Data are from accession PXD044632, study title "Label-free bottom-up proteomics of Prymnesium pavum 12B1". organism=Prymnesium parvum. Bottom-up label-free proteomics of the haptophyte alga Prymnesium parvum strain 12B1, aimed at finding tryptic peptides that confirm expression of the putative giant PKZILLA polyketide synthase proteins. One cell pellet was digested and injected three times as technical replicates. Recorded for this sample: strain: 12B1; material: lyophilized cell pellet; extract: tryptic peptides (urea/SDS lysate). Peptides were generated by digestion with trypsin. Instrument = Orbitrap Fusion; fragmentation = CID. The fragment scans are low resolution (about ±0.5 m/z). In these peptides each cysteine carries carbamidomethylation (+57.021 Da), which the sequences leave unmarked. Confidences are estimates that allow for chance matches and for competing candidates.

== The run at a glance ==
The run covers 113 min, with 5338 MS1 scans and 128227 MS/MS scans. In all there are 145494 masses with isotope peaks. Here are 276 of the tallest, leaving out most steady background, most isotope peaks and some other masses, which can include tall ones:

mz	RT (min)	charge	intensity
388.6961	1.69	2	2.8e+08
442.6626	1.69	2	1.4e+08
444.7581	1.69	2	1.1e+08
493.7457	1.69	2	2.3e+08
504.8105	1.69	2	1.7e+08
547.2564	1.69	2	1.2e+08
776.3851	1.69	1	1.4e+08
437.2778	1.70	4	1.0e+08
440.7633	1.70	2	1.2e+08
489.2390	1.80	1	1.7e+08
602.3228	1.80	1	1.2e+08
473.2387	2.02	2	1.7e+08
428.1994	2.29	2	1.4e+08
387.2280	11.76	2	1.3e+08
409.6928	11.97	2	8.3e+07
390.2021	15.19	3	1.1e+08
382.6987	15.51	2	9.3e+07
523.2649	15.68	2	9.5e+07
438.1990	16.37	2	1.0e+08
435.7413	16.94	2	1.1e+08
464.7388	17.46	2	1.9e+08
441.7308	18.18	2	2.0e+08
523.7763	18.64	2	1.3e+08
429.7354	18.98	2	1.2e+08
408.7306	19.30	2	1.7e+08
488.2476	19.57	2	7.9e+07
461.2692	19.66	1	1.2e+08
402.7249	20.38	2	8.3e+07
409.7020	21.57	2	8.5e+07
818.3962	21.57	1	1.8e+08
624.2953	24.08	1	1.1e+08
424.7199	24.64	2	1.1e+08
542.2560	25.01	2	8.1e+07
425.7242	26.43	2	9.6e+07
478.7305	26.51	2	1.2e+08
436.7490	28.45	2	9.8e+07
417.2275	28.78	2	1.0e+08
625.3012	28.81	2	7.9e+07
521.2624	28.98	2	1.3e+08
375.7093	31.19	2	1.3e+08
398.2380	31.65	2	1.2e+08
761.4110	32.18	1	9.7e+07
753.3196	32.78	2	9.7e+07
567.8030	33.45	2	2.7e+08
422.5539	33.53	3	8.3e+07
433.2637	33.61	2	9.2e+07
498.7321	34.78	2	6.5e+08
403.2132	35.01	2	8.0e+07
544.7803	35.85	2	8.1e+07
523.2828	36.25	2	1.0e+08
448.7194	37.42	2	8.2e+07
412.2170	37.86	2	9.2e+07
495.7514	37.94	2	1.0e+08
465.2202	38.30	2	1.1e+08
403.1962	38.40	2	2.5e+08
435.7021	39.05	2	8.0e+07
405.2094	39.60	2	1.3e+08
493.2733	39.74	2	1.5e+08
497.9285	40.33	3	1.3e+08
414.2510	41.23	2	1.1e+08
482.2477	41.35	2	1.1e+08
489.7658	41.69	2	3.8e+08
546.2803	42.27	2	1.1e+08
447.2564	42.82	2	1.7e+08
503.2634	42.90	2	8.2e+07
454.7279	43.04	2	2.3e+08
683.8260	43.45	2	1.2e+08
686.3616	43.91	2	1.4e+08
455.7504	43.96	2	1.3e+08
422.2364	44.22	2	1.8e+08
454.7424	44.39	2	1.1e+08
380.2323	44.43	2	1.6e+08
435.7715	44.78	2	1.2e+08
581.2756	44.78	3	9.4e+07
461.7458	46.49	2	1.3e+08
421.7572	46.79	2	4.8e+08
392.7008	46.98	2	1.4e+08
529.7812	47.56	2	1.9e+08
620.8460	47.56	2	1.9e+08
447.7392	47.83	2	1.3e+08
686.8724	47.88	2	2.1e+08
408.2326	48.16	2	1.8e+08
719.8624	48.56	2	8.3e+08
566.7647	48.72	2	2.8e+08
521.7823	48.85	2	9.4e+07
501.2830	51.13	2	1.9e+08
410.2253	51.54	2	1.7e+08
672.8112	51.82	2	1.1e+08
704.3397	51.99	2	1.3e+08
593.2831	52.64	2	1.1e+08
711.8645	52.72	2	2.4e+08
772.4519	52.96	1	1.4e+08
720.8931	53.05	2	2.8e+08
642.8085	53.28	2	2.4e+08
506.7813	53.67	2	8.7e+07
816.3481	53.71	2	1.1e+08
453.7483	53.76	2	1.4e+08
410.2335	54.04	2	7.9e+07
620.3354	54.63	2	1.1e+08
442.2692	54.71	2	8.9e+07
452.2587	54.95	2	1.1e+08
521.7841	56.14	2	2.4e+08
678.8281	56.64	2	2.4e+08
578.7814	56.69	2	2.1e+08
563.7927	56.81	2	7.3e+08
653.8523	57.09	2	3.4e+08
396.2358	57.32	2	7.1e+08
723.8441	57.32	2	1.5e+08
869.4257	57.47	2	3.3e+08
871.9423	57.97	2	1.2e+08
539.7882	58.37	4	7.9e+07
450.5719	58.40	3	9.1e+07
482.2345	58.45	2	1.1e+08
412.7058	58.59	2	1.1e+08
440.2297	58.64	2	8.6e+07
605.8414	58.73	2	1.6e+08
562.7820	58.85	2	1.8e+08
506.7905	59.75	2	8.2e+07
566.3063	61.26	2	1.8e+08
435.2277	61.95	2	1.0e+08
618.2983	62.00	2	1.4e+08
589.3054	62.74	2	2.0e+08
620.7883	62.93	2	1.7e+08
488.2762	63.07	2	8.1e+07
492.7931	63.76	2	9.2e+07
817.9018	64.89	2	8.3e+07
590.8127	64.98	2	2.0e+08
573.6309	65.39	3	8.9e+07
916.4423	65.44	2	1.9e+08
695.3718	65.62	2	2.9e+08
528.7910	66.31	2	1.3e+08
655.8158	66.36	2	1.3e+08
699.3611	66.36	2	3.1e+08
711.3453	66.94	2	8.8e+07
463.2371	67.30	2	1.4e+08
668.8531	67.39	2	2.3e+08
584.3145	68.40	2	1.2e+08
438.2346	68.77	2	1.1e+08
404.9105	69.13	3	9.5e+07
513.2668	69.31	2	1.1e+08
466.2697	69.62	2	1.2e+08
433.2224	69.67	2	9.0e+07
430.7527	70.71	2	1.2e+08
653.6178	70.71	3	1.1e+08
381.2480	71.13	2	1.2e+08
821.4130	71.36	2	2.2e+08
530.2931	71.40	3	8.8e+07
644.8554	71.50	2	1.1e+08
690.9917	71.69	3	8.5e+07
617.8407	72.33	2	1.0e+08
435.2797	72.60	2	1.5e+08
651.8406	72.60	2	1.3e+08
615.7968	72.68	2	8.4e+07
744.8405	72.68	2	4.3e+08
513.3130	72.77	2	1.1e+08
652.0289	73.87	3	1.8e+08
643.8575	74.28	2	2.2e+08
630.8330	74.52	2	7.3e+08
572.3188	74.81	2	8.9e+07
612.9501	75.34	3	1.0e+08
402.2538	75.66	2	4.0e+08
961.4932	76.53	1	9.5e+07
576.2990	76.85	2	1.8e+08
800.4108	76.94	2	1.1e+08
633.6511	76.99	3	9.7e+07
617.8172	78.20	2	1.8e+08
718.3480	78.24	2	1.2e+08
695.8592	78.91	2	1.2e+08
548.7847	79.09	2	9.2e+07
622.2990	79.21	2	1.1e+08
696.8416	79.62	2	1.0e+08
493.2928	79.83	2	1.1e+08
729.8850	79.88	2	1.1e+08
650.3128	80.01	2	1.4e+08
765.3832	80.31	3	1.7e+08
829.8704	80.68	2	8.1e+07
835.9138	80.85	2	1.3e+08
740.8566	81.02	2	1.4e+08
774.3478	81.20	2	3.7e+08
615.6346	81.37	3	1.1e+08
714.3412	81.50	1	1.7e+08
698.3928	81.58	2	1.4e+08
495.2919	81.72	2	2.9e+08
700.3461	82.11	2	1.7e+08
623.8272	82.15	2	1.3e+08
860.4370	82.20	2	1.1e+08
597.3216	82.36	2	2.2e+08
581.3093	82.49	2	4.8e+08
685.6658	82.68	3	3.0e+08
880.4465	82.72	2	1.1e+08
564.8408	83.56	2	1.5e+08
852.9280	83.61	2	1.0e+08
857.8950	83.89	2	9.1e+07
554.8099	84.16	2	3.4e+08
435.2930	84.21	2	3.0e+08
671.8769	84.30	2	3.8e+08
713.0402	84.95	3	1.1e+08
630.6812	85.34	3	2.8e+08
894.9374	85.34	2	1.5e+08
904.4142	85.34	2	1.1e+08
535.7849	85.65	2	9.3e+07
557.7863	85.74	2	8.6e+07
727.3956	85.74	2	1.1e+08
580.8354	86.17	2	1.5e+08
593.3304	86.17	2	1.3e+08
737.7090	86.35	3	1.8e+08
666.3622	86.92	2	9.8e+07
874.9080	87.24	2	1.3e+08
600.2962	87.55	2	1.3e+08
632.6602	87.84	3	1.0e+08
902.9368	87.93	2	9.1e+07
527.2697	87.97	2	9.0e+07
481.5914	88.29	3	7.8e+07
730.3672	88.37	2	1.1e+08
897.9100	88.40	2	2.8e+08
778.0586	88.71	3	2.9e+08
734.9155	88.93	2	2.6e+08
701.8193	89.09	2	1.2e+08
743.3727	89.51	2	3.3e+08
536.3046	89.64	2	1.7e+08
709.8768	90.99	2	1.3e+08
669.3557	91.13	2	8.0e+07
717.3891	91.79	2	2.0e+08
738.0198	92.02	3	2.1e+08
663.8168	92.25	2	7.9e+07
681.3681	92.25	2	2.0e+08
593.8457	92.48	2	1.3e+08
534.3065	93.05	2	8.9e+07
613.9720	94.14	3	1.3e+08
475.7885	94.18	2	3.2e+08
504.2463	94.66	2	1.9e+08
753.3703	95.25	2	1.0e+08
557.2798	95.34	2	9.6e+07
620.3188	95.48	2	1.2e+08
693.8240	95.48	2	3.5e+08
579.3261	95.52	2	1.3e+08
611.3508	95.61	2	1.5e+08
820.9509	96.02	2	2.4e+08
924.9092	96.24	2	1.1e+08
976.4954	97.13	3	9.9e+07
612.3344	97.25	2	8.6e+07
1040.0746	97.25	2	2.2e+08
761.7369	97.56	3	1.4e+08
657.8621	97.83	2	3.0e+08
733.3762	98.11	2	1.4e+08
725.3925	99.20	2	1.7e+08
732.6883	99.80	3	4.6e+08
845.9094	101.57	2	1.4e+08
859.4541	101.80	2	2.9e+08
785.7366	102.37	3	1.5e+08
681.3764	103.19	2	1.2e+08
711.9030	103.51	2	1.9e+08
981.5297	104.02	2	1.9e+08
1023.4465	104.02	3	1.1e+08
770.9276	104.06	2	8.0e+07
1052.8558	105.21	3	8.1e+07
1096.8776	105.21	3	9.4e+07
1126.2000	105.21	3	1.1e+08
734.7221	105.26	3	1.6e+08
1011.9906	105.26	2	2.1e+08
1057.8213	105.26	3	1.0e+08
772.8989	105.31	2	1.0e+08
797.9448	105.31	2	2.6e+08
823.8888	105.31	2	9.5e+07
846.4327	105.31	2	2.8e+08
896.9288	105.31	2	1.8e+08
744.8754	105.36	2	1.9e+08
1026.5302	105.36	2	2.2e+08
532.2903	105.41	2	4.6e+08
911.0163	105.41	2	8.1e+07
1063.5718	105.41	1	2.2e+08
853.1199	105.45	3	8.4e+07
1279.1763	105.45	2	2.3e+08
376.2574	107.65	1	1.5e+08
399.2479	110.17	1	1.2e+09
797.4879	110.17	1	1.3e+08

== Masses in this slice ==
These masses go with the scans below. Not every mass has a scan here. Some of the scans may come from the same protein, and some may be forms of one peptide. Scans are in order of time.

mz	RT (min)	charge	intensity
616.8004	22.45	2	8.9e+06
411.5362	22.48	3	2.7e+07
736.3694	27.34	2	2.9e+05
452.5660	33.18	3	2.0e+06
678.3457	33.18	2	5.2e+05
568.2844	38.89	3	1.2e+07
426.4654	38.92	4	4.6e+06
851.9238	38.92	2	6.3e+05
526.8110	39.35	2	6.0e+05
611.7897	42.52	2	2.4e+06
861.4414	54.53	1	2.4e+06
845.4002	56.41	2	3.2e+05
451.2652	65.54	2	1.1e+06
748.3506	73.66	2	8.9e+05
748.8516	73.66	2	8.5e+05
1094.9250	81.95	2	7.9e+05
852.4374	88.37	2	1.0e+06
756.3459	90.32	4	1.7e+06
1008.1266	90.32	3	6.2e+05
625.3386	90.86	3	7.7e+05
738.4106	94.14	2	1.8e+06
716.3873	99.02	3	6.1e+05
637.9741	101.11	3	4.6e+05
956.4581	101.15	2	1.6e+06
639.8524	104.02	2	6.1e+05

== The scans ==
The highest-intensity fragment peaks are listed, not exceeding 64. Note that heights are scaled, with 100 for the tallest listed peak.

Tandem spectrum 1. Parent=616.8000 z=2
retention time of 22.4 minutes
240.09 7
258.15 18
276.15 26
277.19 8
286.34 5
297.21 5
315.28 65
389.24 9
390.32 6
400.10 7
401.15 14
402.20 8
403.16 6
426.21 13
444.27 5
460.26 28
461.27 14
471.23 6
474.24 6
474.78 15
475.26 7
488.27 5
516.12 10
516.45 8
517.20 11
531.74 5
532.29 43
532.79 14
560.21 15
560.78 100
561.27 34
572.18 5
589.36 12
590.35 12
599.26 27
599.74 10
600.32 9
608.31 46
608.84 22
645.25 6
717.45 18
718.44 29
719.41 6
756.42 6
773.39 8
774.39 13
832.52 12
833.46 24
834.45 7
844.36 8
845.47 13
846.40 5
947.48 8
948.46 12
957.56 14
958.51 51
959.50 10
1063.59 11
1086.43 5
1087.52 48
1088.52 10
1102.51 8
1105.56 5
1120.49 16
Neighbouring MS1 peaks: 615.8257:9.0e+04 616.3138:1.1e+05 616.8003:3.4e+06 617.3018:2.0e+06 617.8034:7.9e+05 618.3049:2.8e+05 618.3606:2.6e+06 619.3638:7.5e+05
What it could be:
1) IGDDDKEAIEK: 99%
Protein: Uncharacterized protein (AB1Y20_014575, A0AB34IES0)
Marked peaks: {"258.15": "a3 or y2-H2O", "276.15": "y2", "389.24": "y3", "401.15": "b4", "460.26": "y4", "474.24": "y8++", "488.27": "a5", "516.12": "b5", "531.74": "y9++", "560.21": "y10++", "589.36": "y5", "717.45": "y6", "756.42": "b7-NH3", "773.39": "b7", "832.52": "y7", "844.36": "b8", "947.48": "y8", "957.56": "b9", "1086.43": "b10", "1102.51": "y10-NH3"}

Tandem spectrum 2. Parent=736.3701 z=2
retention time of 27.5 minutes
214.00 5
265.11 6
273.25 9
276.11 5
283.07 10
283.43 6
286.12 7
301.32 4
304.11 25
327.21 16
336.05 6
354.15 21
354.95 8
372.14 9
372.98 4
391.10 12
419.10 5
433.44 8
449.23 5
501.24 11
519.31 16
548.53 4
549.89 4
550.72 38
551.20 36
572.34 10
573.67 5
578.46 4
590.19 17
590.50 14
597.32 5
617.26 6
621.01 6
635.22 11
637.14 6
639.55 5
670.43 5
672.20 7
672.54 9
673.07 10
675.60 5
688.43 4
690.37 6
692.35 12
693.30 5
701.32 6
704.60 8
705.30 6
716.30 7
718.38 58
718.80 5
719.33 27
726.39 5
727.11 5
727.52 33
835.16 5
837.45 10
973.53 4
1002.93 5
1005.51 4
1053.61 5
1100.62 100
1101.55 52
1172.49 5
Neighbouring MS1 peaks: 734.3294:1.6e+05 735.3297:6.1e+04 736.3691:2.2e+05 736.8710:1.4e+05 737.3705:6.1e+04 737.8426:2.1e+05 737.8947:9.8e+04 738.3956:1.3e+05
What it could be:
1) VNSAPPAAESQVSSK: 90%
Protein: Uncharacterized protein (AB1Y20_013583, A0AB34IFI7)
Marked peaks: {"214.00": "b2", "273.25": "a3", "283.07": "b3-H2O", "301.32": "b3", "304.11": "y3-NH3", "354.15": "b4-H2O", "372.14": "b4", "550.72": "y11++", "617.26": "y6-H2O", "635.22": "y6", "637.14": "b7", "690.37": "b8-H2O", "727.52": "precursor-H2O++", "837.45": "b9", "1100.62": "y11", "1101.55": "y11 iso1"}

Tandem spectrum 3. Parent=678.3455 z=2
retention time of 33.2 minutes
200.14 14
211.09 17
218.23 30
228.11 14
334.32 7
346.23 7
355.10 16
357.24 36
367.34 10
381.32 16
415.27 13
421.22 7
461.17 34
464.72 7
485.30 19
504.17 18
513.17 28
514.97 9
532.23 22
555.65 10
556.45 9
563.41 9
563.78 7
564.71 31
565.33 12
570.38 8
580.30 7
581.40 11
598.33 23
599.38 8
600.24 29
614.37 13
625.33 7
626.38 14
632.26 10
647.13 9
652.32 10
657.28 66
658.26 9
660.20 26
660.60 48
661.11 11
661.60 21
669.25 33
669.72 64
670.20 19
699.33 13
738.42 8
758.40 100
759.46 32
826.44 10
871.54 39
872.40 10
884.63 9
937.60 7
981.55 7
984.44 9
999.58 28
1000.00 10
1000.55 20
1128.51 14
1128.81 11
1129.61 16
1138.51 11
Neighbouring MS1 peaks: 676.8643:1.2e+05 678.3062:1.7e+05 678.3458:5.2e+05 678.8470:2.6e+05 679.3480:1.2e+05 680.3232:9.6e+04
What it could be:
1) NLEQLTGSSAHAK: 99%
Protein: Uncharacterized protein (AB1Y20_013583, A0AB34IFI7)
Marked peaks: {"200.14": "a2 or y2-H2O", "211.09": "b2-NH3", "218.23": "y2", "228.11": "b2", "355.10": "y3", "357.24": "b3", "485.30": "b4", "513.17": "y5", "564.71": "y11++", "570.38": "a5", "580.30": "b5-H2O", "581.40": "b5-NH3", "598.33": "b5", "599.38": "b5 iso1", "600.24": "y6", "657.28": "y7", "658.26": "y7 iso1", "669.72": "precursor-H2O++", "699.33": "b6", "738.42": "b7-H2O", "758.40": "y8", "759.46": "y8 iso1", "826.44": "b8-NH3", "871.54": "y9", "872.40": "y9 iso1", "981.55": "y10-H2O", "984.44": "b10-NH3", "999.58": "y10", "1128.51": "y11", "1138.51": "b11"}

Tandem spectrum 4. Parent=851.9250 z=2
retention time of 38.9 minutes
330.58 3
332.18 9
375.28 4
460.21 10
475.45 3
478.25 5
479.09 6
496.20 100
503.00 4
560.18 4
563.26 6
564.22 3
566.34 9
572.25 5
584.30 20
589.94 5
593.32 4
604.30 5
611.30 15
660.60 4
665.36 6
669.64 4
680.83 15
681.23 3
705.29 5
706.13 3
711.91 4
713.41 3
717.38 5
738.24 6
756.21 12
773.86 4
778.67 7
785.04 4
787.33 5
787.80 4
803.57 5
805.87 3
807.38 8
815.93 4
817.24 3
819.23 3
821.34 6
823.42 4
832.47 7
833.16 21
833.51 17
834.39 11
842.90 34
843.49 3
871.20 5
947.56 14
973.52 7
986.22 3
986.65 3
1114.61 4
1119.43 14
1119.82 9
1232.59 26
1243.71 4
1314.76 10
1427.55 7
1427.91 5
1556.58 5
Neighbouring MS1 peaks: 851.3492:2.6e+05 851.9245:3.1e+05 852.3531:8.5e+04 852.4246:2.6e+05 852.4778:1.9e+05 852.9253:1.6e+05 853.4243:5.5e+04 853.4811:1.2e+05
Compared with scan 1, this peptide measures about 470.25 Da heavier. The peaks in common include scan 1's y4, y6, y7 and y8. Moved by the same mass: that scan's b4 to 871.20 (b9 here), b5 to 986.22 (b10 here), b7 to 1243.71 (b12 here), b8 to 1314.76 (b13 here), b9 to 1427.55 (b14 here).
What it could be:
1) GVADKIGDDDKEAIEK: 99%
Protein: Uncharacterized protein (AB1Y20_014575, A0AB34IES0)
Marked peaks: {"460.21": "y4", "566.34": "b6-H2O", "572.25": "y5-NH3", "584.30": "b6", "680.83": "y12++", "717.38": "y6", "756.21": "b8", "773.86": "y14++", "823.42": "y15++", "832.47": "y7", "842.90": "precursor-H2O++", "871.20": "b9", "947.56": "y8", "986.22": "b10", "1114.61": "b11", "1119.43": "y10", "1232.59": "y11", "1243.71": "b12", "1314.76": "b13", "1427.55": "b14", "1556.58": "b15"}

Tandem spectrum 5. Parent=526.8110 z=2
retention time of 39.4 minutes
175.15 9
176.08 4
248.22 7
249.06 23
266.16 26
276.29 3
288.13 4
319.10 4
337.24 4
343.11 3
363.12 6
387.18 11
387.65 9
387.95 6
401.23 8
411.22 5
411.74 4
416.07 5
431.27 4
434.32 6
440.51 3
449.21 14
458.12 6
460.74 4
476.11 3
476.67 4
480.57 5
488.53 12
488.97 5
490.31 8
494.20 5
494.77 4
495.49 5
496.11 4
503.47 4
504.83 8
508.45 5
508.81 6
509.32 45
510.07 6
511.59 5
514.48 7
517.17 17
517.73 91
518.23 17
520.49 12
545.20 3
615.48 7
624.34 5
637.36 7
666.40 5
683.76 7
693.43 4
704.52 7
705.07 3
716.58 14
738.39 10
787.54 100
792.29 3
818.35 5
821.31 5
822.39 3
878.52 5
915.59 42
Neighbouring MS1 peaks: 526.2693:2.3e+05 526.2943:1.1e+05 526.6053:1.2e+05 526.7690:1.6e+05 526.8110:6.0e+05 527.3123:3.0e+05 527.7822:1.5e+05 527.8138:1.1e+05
What it could be:
1) HQATTLLLR: 99%
Protein: Uncharacterized protein (AB1Y20_013583, A0AB34IFI7)
Marked peaks: {"175.15": "y1", "248.22": "b2-H2O", "249.06": "b2-NH3", "266.16": "b2", "319.10": "b3-H2O", "337.24": "b3", "401.23": "y3", "514.48": "y4", "517.73": "precursor-H2O++", "615.48": "y5", "624.34": "a6", "716.58": "y6", "787.54": "y7", "878.52": "b8", "915.59": "y8"}

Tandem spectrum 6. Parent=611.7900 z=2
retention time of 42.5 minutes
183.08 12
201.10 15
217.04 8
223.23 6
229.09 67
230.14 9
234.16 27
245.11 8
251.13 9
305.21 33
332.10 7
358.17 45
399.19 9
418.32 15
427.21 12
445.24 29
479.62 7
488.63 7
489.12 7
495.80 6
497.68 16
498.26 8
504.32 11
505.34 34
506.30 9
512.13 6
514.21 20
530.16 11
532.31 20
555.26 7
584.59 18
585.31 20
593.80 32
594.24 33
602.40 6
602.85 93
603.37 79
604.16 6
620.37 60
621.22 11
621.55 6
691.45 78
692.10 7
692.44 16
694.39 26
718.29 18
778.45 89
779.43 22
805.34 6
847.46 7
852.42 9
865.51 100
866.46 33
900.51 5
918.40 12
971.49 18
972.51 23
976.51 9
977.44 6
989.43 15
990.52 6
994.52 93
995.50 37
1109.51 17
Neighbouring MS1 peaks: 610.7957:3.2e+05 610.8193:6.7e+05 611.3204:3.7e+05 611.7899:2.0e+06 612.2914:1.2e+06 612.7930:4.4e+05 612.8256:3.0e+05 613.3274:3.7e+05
What it could be:
1) LDESSADSLASK: 99%
Protein: Uncharacterized protein (AB1Y20_013583, A0AB34IFI7)
Marked peaks: {"201.10": "a2", "229.09": "b2", "234.16": "y2", "305.21": "y3", "358.17": "b3", "418.32": "y4", "427.21": "b4-H2O", "445.24": "b4", "497.68": "y10++", "504.32": "a5", "505.34": "y5", "506.30": "y5 iso1", "514.21": "b5-H2O", "532.31": "b5", "555.26": "y11++", "585.31": "b6-H2O", "602.40": "y6-H2O", "602.85": "precursor-H2O++", "620.37": "y6", "621.22": "y6 iso1", "691.45": "y7", "718.29": "b7", "778.45": "y8", "779.43": "y8 iso1", "805.34": "b8", "847.46": "y9-H2O", "865.51": "y9", "866.46": "y9 iso1", "900.51": "b9-H2O", "918.40": "b9", "971.49": "b10-H2O", "976.51": "y10-H2O", "989.43": "b10", "990.52": "b10 iso1", "994.52": "y10", "995.50": "y10 iso1", "1109.51": "y11"}

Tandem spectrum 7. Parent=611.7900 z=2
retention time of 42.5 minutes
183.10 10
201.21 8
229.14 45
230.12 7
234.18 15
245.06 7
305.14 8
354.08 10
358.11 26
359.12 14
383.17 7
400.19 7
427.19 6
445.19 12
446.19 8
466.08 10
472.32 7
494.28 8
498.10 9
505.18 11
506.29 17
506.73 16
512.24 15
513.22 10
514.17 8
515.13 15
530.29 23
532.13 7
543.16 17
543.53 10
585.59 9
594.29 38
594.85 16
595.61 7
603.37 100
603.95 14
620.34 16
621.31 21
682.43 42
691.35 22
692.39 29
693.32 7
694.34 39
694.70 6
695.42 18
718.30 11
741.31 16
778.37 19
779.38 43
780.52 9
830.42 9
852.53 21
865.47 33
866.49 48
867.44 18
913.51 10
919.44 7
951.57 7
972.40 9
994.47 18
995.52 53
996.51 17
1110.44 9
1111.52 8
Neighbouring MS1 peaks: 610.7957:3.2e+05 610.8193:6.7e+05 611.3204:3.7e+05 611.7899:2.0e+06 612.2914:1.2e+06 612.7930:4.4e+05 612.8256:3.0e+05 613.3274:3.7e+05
The same precursor as scan 6 and at about the same time. The peaks in common include scan 6's y2, y3, y5, y6, y7, y8, y9 and y10.
What it could be:
1) LDESSADSLASK: 99%
Protein: Uncharacterized protein (AB1Y20_013583, A0AB34IFI7)
Marked peaks: {"201.21": "a2", "229.14": "b2", "234.18": "y2", "305.14": "y3", "358.11": "b3", "400.19": "y4-H2O", "427.19": "b4-H2O", "445.19": "b4", "505.18": "y5", "532.13": "b5", "620.34": "y6", "691.35": "y7", "718.30": "b7", "778.37": "y8", "865.47": "y9", "994.47": "y10"}

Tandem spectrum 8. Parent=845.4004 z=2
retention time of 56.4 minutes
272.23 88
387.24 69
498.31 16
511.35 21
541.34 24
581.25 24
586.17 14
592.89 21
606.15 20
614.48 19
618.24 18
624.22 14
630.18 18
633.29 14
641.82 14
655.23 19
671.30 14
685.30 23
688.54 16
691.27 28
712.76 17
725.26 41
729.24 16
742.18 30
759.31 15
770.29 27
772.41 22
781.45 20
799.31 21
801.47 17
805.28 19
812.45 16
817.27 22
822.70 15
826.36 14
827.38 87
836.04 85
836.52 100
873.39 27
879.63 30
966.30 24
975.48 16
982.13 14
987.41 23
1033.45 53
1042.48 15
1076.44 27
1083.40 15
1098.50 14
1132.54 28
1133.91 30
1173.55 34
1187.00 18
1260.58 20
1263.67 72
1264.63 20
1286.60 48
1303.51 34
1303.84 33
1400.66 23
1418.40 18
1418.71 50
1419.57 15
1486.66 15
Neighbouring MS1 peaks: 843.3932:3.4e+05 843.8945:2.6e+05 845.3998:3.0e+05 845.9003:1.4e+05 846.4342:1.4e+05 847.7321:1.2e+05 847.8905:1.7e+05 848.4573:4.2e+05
What it could be:
1) QAQVMVCSTAGAVDPR: 99%
Protein: Uncharacterized protein (AB1Y20_013583, A0AB34IFI7)
Marked peaks: {"272.23": "y2", "387.24": "y3", "541.34": "b5-NH3", "614.48": "y6", "685.30": "y7", "781.45": "y15++", "799.31": "b7-H2O", "817.27": "b7", "836.52": "precursor-H2O++", "873.39": "y9", "987.41": "b9-H2O", "1033.45": "y10", "1076.44": "b10", "1132.54": "y11", "1263.67": "y12", "1264.63": "y12 iso1", "1286.60": "b13-NH3", "1303.51": "b13", "1400.66": "b14-H2O", "1418.71": "b14", "1419.57": "b14 iso1"}

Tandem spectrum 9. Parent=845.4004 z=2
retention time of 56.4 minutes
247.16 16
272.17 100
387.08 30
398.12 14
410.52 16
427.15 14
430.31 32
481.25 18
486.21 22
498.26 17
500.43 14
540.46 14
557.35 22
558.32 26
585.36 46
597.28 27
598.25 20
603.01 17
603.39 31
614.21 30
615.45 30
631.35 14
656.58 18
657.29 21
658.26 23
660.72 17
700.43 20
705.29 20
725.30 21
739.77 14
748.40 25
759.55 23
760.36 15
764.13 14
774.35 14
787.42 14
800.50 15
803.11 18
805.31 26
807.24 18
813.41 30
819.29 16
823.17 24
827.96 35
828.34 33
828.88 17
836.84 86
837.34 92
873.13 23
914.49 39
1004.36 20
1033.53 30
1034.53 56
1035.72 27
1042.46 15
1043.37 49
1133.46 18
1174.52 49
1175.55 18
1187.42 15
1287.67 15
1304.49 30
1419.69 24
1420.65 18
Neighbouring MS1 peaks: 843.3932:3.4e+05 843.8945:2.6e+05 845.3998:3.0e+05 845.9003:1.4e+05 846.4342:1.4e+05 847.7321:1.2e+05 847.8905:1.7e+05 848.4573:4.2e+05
Same precursor as scan 8 and at about the same time. Recurring here: that scan's y2, y3, y6 and y10.
What it could be:
1) QAQVMVCSTAGAVDPR: 99%
Protein: Uncharacterized protein (AB1Y20_013583, A0AB34IFI7)
Marked peaks: {"272.17": "y2", "387.08": "y3", "427.15": "b4", "486.21": "y4", "557.35": "y5", "558.32": "b5", "597.28": "y6-NH3", "614.21": "y6", "657.29": "b6", "800.50": "b7-NH3", "836.84": "precursor-H2O++", "837.34": "precursor-NH3++", "1033.53": "y10", "1133.46": "b11", "1187.42": "b12-NH3"}

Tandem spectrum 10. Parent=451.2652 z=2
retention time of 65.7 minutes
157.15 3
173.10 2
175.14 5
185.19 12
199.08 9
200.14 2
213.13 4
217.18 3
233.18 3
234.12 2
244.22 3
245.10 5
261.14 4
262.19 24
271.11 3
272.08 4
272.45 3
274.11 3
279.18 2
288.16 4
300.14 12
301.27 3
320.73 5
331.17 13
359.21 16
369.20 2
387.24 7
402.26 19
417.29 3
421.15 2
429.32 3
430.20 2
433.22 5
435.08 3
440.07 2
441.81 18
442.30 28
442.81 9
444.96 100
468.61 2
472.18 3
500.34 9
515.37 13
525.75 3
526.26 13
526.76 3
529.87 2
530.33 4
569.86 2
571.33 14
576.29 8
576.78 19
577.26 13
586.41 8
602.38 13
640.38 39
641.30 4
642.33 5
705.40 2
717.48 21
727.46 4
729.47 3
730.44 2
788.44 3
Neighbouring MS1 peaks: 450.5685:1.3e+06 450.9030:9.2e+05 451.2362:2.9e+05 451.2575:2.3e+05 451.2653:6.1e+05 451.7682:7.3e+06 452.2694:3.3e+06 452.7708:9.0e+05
What it could be:
1) LAMALAGVR: 99%
Protein: Uncharacterized protein (AB1Y20_013583, A0AB34IFI7)
Marked peaks: {"175.14": "y1", "185.19": "b2", "288.16": "a3", "331.17": "y3", "359.21": "y7++ or a4", "369.20": "b4-H2O", "387.24": "b4", "402.26": "y4", "442.30": "precursor-H2O++", "500.34": "b5", "515.37": "y5", "571.33": "b6", "586.41": "y6", "717.48": "y7", "727.46": "b8", "788.44": "y8"}

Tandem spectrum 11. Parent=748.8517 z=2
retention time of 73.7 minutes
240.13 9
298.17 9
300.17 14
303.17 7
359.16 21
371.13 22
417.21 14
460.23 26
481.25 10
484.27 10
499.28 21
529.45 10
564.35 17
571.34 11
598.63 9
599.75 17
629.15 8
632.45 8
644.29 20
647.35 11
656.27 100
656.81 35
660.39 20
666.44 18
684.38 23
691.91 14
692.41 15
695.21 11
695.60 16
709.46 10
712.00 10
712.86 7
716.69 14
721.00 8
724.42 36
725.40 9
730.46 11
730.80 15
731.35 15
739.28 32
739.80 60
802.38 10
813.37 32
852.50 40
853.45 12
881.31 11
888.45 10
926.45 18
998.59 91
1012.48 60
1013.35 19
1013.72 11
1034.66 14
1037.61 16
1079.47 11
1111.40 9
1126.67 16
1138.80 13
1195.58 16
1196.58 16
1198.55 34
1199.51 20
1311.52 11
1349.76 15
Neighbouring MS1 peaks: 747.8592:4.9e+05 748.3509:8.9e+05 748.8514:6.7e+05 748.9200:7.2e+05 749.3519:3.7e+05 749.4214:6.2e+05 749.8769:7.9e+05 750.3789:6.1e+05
What it could be:
1) LALGECGACFNGVK picked at isotope +1: 99%
Protein: Uncharacterized protein (AB1Y20_013583, A0AB34IFI7)
Marked peaks: {"298.17": "b3", "303.17": "y3", "417.21": "y4", "484.27": "b5", "564.35": "y5", "571.34": "y10++", "644.29": "b6", "656.27": "y12++", "691.91": "y13++", "724.42": "y6", "725.40": "y6 iso1", "739.80": "precursor-H2O++", "852.50": "y8", "853.45": "y8 iso1", "1012.48": "y9", "1013.35": "y9 iso1", "1079.47": "b10", "1198.55": "y11", "1199.51": "y11 iso1", "1311.52": "y12", "1349.76": "b13"}

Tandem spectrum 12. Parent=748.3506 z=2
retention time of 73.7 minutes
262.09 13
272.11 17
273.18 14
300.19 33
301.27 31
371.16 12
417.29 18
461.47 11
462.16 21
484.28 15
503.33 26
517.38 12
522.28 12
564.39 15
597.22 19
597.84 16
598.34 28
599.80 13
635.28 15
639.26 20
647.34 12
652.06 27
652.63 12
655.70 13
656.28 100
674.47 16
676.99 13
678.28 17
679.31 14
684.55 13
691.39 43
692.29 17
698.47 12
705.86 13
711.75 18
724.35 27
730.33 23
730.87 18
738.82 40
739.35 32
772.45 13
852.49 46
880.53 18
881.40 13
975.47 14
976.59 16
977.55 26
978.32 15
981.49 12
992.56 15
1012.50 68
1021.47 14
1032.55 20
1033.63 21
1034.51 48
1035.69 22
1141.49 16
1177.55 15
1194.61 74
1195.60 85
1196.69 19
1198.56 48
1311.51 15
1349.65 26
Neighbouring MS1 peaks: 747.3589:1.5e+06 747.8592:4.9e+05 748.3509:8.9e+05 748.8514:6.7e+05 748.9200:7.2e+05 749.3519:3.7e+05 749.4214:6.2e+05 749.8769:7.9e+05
What it could be:
1) LALGECGACFNGVK: 99%
Protein: Uncharacterized protein (AB1Y20_013583, A0AB34IFI7)
Marked peaks: {"417.29": "y4", "484.28": "b5", "564.39": "y5", "599.80": "y11++", "656.28": "y12++", "724.35": "y6", "739.35": "precursor-H2O++", "772.45": "b8", "852.49": "y8", "1012.50": "y9", "1141.49": "y10", "1198.56": "y11", "1311.51": "y12", "1349.65": "b13"}

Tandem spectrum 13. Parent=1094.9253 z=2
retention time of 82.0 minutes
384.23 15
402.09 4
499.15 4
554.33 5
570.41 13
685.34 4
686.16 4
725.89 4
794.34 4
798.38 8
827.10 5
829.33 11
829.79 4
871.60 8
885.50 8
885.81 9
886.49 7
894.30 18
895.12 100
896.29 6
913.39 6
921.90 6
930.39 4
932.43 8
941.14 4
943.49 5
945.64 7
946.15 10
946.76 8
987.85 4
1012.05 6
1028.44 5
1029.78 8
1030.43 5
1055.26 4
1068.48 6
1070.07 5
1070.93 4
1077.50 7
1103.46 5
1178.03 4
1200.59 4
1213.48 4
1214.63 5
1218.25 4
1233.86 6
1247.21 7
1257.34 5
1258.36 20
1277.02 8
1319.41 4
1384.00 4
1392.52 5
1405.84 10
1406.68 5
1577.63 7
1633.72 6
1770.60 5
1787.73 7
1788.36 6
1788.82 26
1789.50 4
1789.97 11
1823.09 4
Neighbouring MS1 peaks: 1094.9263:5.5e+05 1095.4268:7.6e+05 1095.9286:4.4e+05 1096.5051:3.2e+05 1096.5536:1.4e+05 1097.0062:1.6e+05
What it could be:
1) ESGGAPGGGDFGGDDDLDGHDEL: 99%
Protein: Uncharacterized protein (AB1Y20_014575, A0AB34IES0)
Marked peaks: {"384.23": "b5-H2O", "402.09": "b5", "499.15": "b6", "570.41": "y5", "685.34": "y6", "798.38": "y7", "885.50": "y18-H2O++", "894.30": "y18++", "913.39": "y8", "932.43": "b11", "1030.43": "y22++", "1200.59": "y11", "1258.36": "b15-H2O", "1633.72": "y16", "1787.73": "y18"}

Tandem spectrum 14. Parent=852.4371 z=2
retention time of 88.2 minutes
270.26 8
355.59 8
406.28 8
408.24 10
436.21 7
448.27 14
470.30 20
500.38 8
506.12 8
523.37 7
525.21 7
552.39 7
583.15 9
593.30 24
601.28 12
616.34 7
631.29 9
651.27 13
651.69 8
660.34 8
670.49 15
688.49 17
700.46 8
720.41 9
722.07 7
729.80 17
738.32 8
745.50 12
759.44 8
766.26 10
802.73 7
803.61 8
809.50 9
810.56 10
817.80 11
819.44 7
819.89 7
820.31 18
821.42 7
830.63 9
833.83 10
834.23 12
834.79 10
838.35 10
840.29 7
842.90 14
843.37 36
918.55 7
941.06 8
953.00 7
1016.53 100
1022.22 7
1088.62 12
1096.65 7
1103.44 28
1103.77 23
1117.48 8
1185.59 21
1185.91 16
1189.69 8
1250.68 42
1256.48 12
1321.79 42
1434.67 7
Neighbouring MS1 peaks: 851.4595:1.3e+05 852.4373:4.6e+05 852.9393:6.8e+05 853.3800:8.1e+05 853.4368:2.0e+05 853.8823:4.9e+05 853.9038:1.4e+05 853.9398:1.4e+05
What it could be:
1) TPAIAFSPCPSVSLTR: 90%
Protein: Uncharacterized protein (AB1Y20_013583, A0AB34IFI7)
Marked peaks: {"270.26": "b3", "436.21": "b5-H2O", "552.39": "y10++", "601.28": "b6", "660.34": "a7", "670.49": "b7-H2O", "688.49": "b7", "759.44": "y7", "843.37": "precursor-H2O++", "1016.53": "y9", "1103.44": "y10", "1250.68": "y11", "1321.79": "y12", "1434.67": "y13"}

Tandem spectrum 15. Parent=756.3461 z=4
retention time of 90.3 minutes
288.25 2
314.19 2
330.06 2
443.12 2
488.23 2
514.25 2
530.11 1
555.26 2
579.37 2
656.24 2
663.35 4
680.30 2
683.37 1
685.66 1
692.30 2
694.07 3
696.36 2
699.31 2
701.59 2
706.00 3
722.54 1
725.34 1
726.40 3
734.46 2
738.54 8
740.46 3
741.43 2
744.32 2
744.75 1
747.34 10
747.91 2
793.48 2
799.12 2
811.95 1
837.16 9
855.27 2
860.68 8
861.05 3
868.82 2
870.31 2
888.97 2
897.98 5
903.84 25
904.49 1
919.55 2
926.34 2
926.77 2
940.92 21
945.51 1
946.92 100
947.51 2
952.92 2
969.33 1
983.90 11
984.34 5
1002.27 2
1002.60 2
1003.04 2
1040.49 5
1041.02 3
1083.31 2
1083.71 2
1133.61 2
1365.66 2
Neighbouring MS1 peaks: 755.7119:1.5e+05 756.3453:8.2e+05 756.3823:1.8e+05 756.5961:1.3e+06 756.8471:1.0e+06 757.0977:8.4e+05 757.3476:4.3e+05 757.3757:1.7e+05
What it could be:
1) ALEEANEWLDDNQEAEKEDFEEKLK: 99%
Protein: Uncharacterized protein (AB1Y20_014575, A0AB34IES0)
Marked peaks: {"314.19": "b3", "443.12": "b4", "694.07": "y17+++", "747.91": "y12++", "793.48": "y6", "837.16": "y20+++", "860.68": "y21+++ or y14-NH3++", "903.84": "y22+++", "926.77": "y15++", "940.92": "y23-H2O+++", "946.92": "y23+++", "983.90": "y16++", "1040.49": "y17++"}

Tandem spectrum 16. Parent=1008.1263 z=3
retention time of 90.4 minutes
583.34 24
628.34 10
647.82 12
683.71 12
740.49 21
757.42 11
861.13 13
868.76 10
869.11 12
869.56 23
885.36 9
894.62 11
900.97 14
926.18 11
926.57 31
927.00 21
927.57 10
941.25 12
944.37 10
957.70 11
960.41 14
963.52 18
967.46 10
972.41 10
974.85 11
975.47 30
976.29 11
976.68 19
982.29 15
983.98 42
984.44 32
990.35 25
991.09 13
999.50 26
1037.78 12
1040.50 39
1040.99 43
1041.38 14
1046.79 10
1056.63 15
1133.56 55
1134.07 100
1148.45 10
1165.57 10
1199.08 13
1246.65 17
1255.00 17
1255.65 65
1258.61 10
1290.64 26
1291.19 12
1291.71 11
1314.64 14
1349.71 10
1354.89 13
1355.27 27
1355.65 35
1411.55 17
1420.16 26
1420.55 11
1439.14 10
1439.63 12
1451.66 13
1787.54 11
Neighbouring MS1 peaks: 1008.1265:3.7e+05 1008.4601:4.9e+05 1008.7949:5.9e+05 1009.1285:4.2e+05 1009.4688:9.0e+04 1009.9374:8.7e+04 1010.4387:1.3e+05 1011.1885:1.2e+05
Same neutral mass as scan 15, at another charge and at about the same time. Shared peaks include scan 15's y15++, y16++ and y17++.
What it could be:
1) ALEEANEWLDDNQEAEKEDFEEKLK: 99%
Protein: Uncharacterized protein (AB1Y20_014575, A0AB34IES0)
Marked peaks: {"583.34": "y9++", "628.34": "b6", "647.82": "y10++", "757.42": "b7", "869.11": "y14++", "926.57": "y15++", "983.98": "y16++", "1040.50": "y17++", "1056.63": "b9", "1133.56": "y18++", "1165.57": "y9", "1255.00": "y20++", "1258.61": "a11", "1290.64": "y21++", "1355.27": "y22++", "1439.14": "b24++"}

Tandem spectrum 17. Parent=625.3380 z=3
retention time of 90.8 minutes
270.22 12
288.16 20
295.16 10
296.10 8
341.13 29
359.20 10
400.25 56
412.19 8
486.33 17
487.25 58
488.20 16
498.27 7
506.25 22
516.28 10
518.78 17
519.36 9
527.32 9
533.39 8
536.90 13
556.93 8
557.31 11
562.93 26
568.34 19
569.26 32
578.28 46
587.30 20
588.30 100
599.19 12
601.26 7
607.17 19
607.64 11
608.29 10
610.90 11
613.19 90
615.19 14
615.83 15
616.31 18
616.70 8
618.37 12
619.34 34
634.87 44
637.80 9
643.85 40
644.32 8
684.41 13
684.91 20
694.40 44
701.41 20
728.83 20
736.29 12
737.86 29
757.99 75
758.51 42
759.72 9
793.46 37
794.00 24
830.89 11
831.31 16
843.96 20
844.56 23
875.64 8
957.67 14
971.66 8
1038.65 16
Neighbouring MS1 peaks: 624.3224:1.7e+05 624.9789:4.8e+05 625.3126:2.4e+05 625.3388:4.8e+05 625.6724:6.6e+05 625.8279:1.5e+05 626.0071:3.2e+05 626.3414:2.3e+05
What it could be:
1) SRLELPGFATTLTSPAGR: 99%
Protein: Uncharacterized protein (AB1Y20_013583, A0AB34IFI7)
Marked peaks: {"400.25": "y4", "486.33": "b4 or b9++", "487.25": "y5", "488.20": "y5 iso1", "536.90": "b10++", "578.28": "b11-H2O++", "587.30": "b11++", "588.30": "y6", "599.19": "b5", "619.34": "precursor-H2O+++", "634.87": "b12-H2O++", "643.85": "b12++", "684.41": "y7-NH3", "694.40": "b13++", "701.41": "y7", "737.86": "b14++", "971.66": "b9"}

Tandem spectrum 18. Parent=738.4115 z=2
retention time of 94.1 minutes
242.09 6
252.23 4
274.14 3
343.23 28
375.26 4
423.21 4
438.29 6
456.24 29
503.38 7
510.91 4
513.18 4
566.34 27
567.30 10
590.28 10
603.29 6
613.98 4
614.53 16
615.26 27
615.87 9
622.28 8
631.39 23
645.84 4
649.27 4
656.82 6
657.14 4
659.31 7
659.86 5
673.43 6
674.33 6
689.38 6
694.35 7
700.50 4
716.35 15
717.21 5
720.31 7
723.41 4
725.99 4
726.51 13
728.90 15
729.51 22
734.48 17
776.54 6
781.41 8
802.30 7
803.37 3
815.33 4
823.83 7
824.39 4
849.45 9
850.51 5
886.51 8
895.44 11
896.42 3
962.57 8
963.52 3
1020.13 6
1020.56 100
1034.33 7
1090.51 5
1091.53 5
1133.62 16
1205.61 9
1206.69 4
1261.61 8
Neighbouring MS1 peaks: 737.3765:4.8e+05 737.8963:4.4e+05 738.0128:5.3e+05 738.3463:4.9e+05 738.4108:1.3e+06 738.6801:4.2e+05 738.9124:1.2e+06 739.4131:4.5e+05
What it could be:
1) TIQLPFSVSQTVR: 99%
Protein: Uncharacterized protein (AB1Y20_013583, A0AB34IFI7)
Marked peaks: {"274.14": "y2", "343.23": "b3", "375.26": "y3", "438.29": "b4-H2O", "456.24": "b4", "503.38": "y4", "510.91": "y9++", "590.28": "y5", "631.39": "y11++", "689.38": "y6", "700.50": "b6", "729.51": "precursor-H2O++", "776.54": "y7", "886.51": "b8", "1020.56": "y9", "1133.62": "y10", "1261.61": "y11"}

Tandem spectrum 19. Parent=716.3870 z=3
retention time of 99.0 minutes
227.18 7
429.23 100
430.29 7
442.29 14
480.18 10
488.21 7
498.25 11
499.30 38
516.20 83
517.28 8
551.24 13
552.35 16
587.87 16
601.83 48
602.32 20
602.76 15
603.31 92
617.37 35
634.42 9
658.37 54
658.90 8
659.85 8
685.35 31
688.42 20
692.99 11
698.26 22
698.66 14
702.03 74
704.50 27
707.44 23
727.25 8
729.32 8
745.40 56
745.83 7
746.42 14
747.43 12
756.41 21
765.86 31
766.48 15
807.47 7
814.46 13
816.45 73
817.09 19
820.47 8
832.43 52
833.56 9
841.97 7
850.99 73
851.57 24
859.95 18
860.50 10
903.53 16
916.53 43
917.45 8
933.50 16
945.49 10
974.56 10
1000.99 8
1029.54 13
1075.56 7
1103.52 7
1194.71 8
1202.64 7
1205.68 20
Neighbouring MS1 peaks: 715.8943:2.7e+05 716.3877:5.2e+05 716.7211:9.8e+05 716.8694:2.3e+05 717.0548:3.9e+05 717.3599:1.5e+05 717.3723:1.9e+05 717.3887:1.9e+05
What it could be:
1) AAAGGAALHLAAQVLSGATSPGQK: 90%
Protein: Uncharacterized protein (AB1Y20_013583, A0AB34IFI7)
Marked peaks: {"429.23": "y4", "430.29": "y4 iso1", "442.29": "a7", "488.21": "b12++", "498.25": "y5-H2O", "499.30": "y5-NH3", "516.20": "y5", "517.28": "y5 iso1", "552.35": "b13++", "601.83": "b14++", "617.37": "y6", "688.42": "y7", "692.99": "b16-H2O++ or y23+++", "702.03": "b16++", "745.40": "y8", "765.86": "b18++", "807.47": "b19-H2O++", "814.46": "y9-H2O", "816.45": "b19++", "832.43": "y9", "850.99": "b20-H2O++", "859.95": "b20++", "945.49": "y10", "1000.99": "b23++", "1029.54": "y23-H2O++", "1103.52": "b13", "1202.64": "b14"}

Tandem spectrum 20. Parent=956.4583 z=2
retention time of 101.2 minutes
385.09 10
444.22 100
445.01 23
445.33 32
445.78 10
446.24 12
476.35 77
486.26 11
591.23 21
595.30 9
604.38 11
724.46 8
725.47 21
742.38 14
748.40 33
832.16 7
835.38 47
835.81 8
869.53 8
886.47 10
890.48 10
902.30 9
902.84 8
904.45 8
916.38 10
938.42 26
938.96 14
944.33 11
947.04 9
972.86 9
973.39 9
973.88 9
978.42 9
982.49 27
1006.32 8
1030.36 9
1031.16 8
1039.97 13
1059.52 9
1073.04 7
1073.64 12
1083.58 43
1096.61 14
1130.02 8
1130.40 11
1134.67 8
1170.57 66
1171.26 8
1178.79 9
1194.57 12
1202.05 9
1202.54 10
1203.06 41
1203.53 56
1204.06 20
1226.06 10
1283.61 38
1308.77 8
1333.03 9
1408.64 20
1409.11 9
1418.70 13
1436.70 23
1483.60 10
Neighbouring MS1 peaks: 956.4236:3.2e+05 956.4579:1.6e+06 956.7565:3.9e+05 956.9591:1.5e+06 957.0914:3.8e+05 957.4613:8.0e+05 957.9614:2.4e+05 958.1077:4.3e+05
What it could be:
1) NQGESLLSTFSGSQPFGR: 99%
Protein: Uncharacterized protein (AB1Y20_013583, A0AB34IFI7)
Marked peaks: {"476.35": "y4", "604.38": "y5", "724.46": "b7-H2O", "725.47": "b7-NH3", "742.38": "b7", "748.40": "y7", "835.38": "y8", "835.81": "y16++", "982.49": "y9", "1059.52": "b10-H2O", "1083.58": "y10", "1170.57": "y11", "1203.53": "b12-H2O", "1283.61": "y12", "1308.77": "b13", "1418.70": "b14-H2O", "1436.70": "b14"}

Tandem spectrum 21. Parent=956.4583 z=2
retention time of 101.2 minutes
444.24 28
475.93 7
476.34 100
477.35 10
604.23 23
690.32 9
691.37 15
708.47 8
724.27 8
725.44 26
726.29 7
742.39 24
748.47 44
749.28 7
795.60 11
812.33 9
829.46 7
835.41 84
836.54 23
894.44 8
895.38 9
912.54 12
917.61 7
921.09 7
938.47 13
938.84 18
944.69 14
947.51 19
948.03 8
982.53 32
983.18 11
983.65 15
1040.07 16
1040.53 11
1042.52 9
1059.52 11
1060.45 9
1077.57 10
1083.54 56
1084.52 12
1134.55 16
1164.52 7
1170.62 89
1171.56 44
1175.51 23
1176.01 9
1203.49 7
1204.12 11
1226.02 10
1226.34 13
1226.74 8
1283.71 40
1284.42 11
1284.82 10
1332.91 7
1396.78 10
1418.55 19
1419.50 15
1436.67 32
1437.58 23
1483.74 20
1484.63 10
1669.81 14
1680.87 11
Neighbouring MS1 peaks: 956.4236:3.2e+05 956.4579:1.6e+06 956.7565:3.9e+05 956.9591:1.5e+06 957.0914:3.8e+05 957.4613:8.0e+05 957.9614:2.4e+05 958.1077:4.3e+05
The same precursor as scan 20 and at about the same time. Shared peaks include scan 20's y4, y5, y7, y8, y9, y10, y11 and y12.
What it could be:
1) NQGESLLSTFSGSQPFGR: 99%
Protein: Uncharacterized protein (AB1Y20_013583, A0AB34IFI7)
Marked peaks: {"476.34": "y4", "477.35": "y4 iso1", "604.23": "y5", "691.37": "y6", "724.27": "b7-H2O", "725.44": "b7-NH3", "726.29": "b7-NH3 iso1", "742.39": "b7", "748.47": "y7", "749.28": "y7 iso1", "812.33": "b8-NH3", "829.46": "b8", "835.41": "y8", "836.54": "y8 iso1", "912.54": "b9-H2O", "947.51": "precursor-H2O++", "982.53": "y9", "1059.52": "b10-H2O", "1060.45": "b10-H2O iso1", "1077.57": "b10", "1083.54": "y10", "1084.52": "y10 iso1", "1164.52": "b11", "1170.62": "y11", "1171.56": "y11 iso1", "1203.49": "b12-H2O", "1283.71": "y12", "1396.78": "y13", "1436.67": "b14", "1437.58": "b14 iso1", "1483.74": "y14", "1484.63": "y14 iso1", "1669.81": "y16", "1680.87": "b16"}

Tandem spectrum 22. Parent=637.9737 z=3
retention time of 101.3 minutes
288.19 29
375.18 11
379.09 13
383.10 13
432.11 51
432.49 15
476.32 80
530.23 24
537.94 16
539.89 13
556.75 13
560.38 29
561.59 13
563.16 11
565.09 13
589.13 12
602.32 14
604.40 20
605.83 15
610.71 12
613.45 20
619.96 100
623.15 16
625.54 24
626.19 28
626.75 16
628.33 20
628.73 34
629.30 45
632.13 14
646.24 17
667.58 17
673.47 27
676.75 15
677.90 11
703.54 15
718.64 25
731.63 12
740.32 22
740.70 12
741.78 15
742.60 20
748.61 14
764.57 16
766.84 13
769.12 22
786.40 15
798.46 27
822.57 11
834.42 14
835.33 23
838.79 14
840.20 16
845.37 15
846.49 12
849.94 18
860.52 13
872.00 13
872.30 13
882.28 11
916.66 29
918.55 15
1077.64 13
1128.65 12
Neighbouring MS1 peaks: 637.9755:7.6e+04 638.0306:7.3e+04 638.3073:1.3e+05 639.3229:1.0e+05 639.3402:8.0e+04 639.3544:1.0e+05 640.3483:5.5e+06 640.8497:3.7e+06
The same neutral mass as scan 21, in a different charge state and at about the same time. Recurring here: scan 21's b10, y4 and y5.
What it could be:
1) NQGESLLSTFSGSQPFGR: 90%
Protein: Uncharacterized protein (AB1Y20_013583, A0AB34IFI7)
Marked peaks: {"476.32": "y4", "604.40": "y5", "629.30": "b6", "632.13": "precursor-H2O+++", "742.60": "y14++", "835.33": "y8 or y16++", "1077.64": "b10"}

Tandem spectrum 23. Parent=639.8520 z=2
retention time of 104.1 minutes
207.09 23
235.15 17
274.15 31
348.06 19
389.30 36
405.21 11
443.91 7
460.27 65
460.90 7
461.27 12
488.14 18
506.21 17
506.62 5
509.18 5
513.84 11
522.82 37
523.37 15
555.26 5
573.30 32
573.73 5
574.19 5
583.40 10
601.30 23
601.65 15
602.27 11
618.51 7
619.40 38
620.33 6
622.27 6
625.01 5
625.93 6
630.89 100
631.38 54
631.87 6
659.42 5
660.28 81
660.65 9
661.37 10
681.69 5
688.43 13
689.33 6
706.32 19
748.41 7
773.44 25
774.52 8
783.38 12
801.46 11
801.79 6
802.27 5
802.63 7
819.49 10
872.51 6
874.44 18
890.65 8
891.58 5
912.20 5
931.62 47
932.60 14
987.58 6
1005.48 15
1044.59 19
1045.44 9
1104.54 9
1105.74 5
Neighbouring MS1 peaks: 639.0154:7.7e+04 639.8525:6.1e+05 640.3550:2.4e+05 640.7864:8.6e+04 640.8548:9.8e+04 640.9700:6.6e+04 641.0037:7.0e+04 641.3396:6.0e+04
What it could be:
1) SFLGTLSLADVR: 99%
Protein: 3-dehydroquinate synthase domain-containing protein (AB1Y20_007421, A0AB34IXY0)
Marked peaks: {"207.09": "a2", "235.15": "b2", "274.15": "y2", "348.06": "b3", "389.30": "y3", "405.21": "b4", "460.27": "y4", "488.14": "b5-H2O", "506.21": "b5", "513.84": "y10-H2O++", "522.82": "y10++", "555.26": "y5-H2O", "573.30": "y5", "601.30": "b6-H2O", "619.40": "b6", "620.33": "b6 iso1", "630.89": "precursor-H2O++", "660.28": "y6", "688.43": "b7-H2O", "706.32": "b7", "773.44": "y7", "774.52": "y7 iso1", "801.46": "b8-H2O", "819.49": "b8", "872.51": "b9-H2O", "874.44": "y8", "931.62": "y9", "932.60": "y9 iso1", "987.58": "b10-H2O", "1005.48": "b10", "1044.59": "y10", "1045.44": "y10 iso1", "1104.54": "b11", "1105.74": "b11 iso1"}

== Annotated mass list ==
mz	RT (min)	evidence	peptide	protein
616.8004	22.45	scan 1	IGDDDKEAIEK	Uncharacterized protein (A0AB34IES0)
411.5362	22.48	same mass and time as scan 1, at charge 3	IGDDDKEAIEK	Uncharacterized protein (A0AB34IES0)
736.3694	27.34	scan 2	VNSAPPAAESQVSSK	Uncharacterized protein (A0AB34IFI7)
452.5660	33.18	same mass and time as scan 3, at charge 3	NLEQLTGSSAHAK	Uncharacterized protein (A0AB34IFI7)
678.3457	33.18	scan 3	NLEQLTGSSAHAK	Uncharacterized protein (A0AB34IFI7)
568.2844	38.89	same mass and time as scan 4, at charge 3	GVADKIGDDDKEAIEK	Uncharacterized protein (A0AB34IES0)
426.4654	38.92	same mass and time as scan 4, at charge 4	GVADKIGDDDKEAIEK	Uncharacterized protein (A0AB34IES0)
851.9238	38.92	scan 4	GVADKIGDDDKEAIEK	Uncharacterized protein (A0AB34IES0)
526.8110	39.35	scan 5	HQATTLLLR	Uncharacterized protein (A0AB34IFI7)
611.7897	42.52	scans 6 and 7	LDESSADSLASK	Uncharacterized protein (A0AB34IFI7)
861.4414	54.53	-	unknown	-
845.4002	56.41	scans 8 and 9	QAQVMVCSTAGAVDPR	Uncharacterized protein (A0AB34IFI7)
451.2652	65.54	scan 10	LAMALAGVR	Uncharacterized protein (A0AB34IFI7)
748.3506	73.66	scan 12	LALGECGACFNGVK	Uncharacterized protein (A0AB34IFI7)
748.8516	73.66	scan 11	LALGECGACFNGVK picked at isotope +1	Uncharacterized protein (A0AB34IFI7)
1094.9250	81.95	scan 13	ESGGAPGGGDFGGDDDLDGHDEL	Uncharacterized protein (A0AB34IES0)
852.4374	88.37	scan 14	TPAIAFSPCPSVSLTR	Uncharacterized protein (A0AB34IFI7)
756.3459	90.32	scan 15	ALEEANEWLDDNQEAEKEDFEEKLK	Uncharacterized protein (A0AB34IES0)
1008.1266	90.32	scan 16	ALEEANEWLDDNQEAEKEDFEEKLK	Uncharacterized protein (A0AB34IES0)
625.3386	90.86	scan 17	SRLELPGFATTLTSPAGR	Uncharacterized protein (A0AB34IFI7)
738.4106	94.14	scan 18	TIQLPFSVSQTVR	Uncharacterized protein (A0AB34IFI7)
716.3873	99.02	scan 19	AAAGGAALHLAAQVLSGATSPGQK	Uncharacterized protein (A0AB34IFI7)
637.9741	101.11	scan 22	NQGESLLSTFSGSQPFGR	Uncharacterized protein (A0AB34IFI7)
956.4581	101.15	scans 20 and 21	NQGESLLSTFSGSQPFGR	Uncharacterized protein (A0AB34IFI7)
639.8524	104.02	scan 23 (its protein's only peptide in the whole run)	SFLGTLSLADVR	3-dehydroquinate synthase domain-containing protein (A0AB34IXY0) (rests on one peptide)

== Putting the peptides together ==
- Scans 1, 4, 13, 15 and 16: 4 peptides of Uncharacterized protein (AB1Y20_014575, A0AB34IES0). These scans cover residues 578-618 and 634-656 of its 656 residues.
- Scans 2, 3, 5, 6, 7, 8, 9, 10, 11, 12, 14, 17, 18, 19, 20, 21 and 22: 12 peptides of Uncharacterized protein (AB1Y20_013583, A0AB34IFI7). These scans cover residues 87-95, 405-418, 736-748, 778-786, 1238-1252, 1922-1933, 2098-2129, 2255-2272, 2547-2559, 2812-2835 and 2870-2887 of its 5756 residues.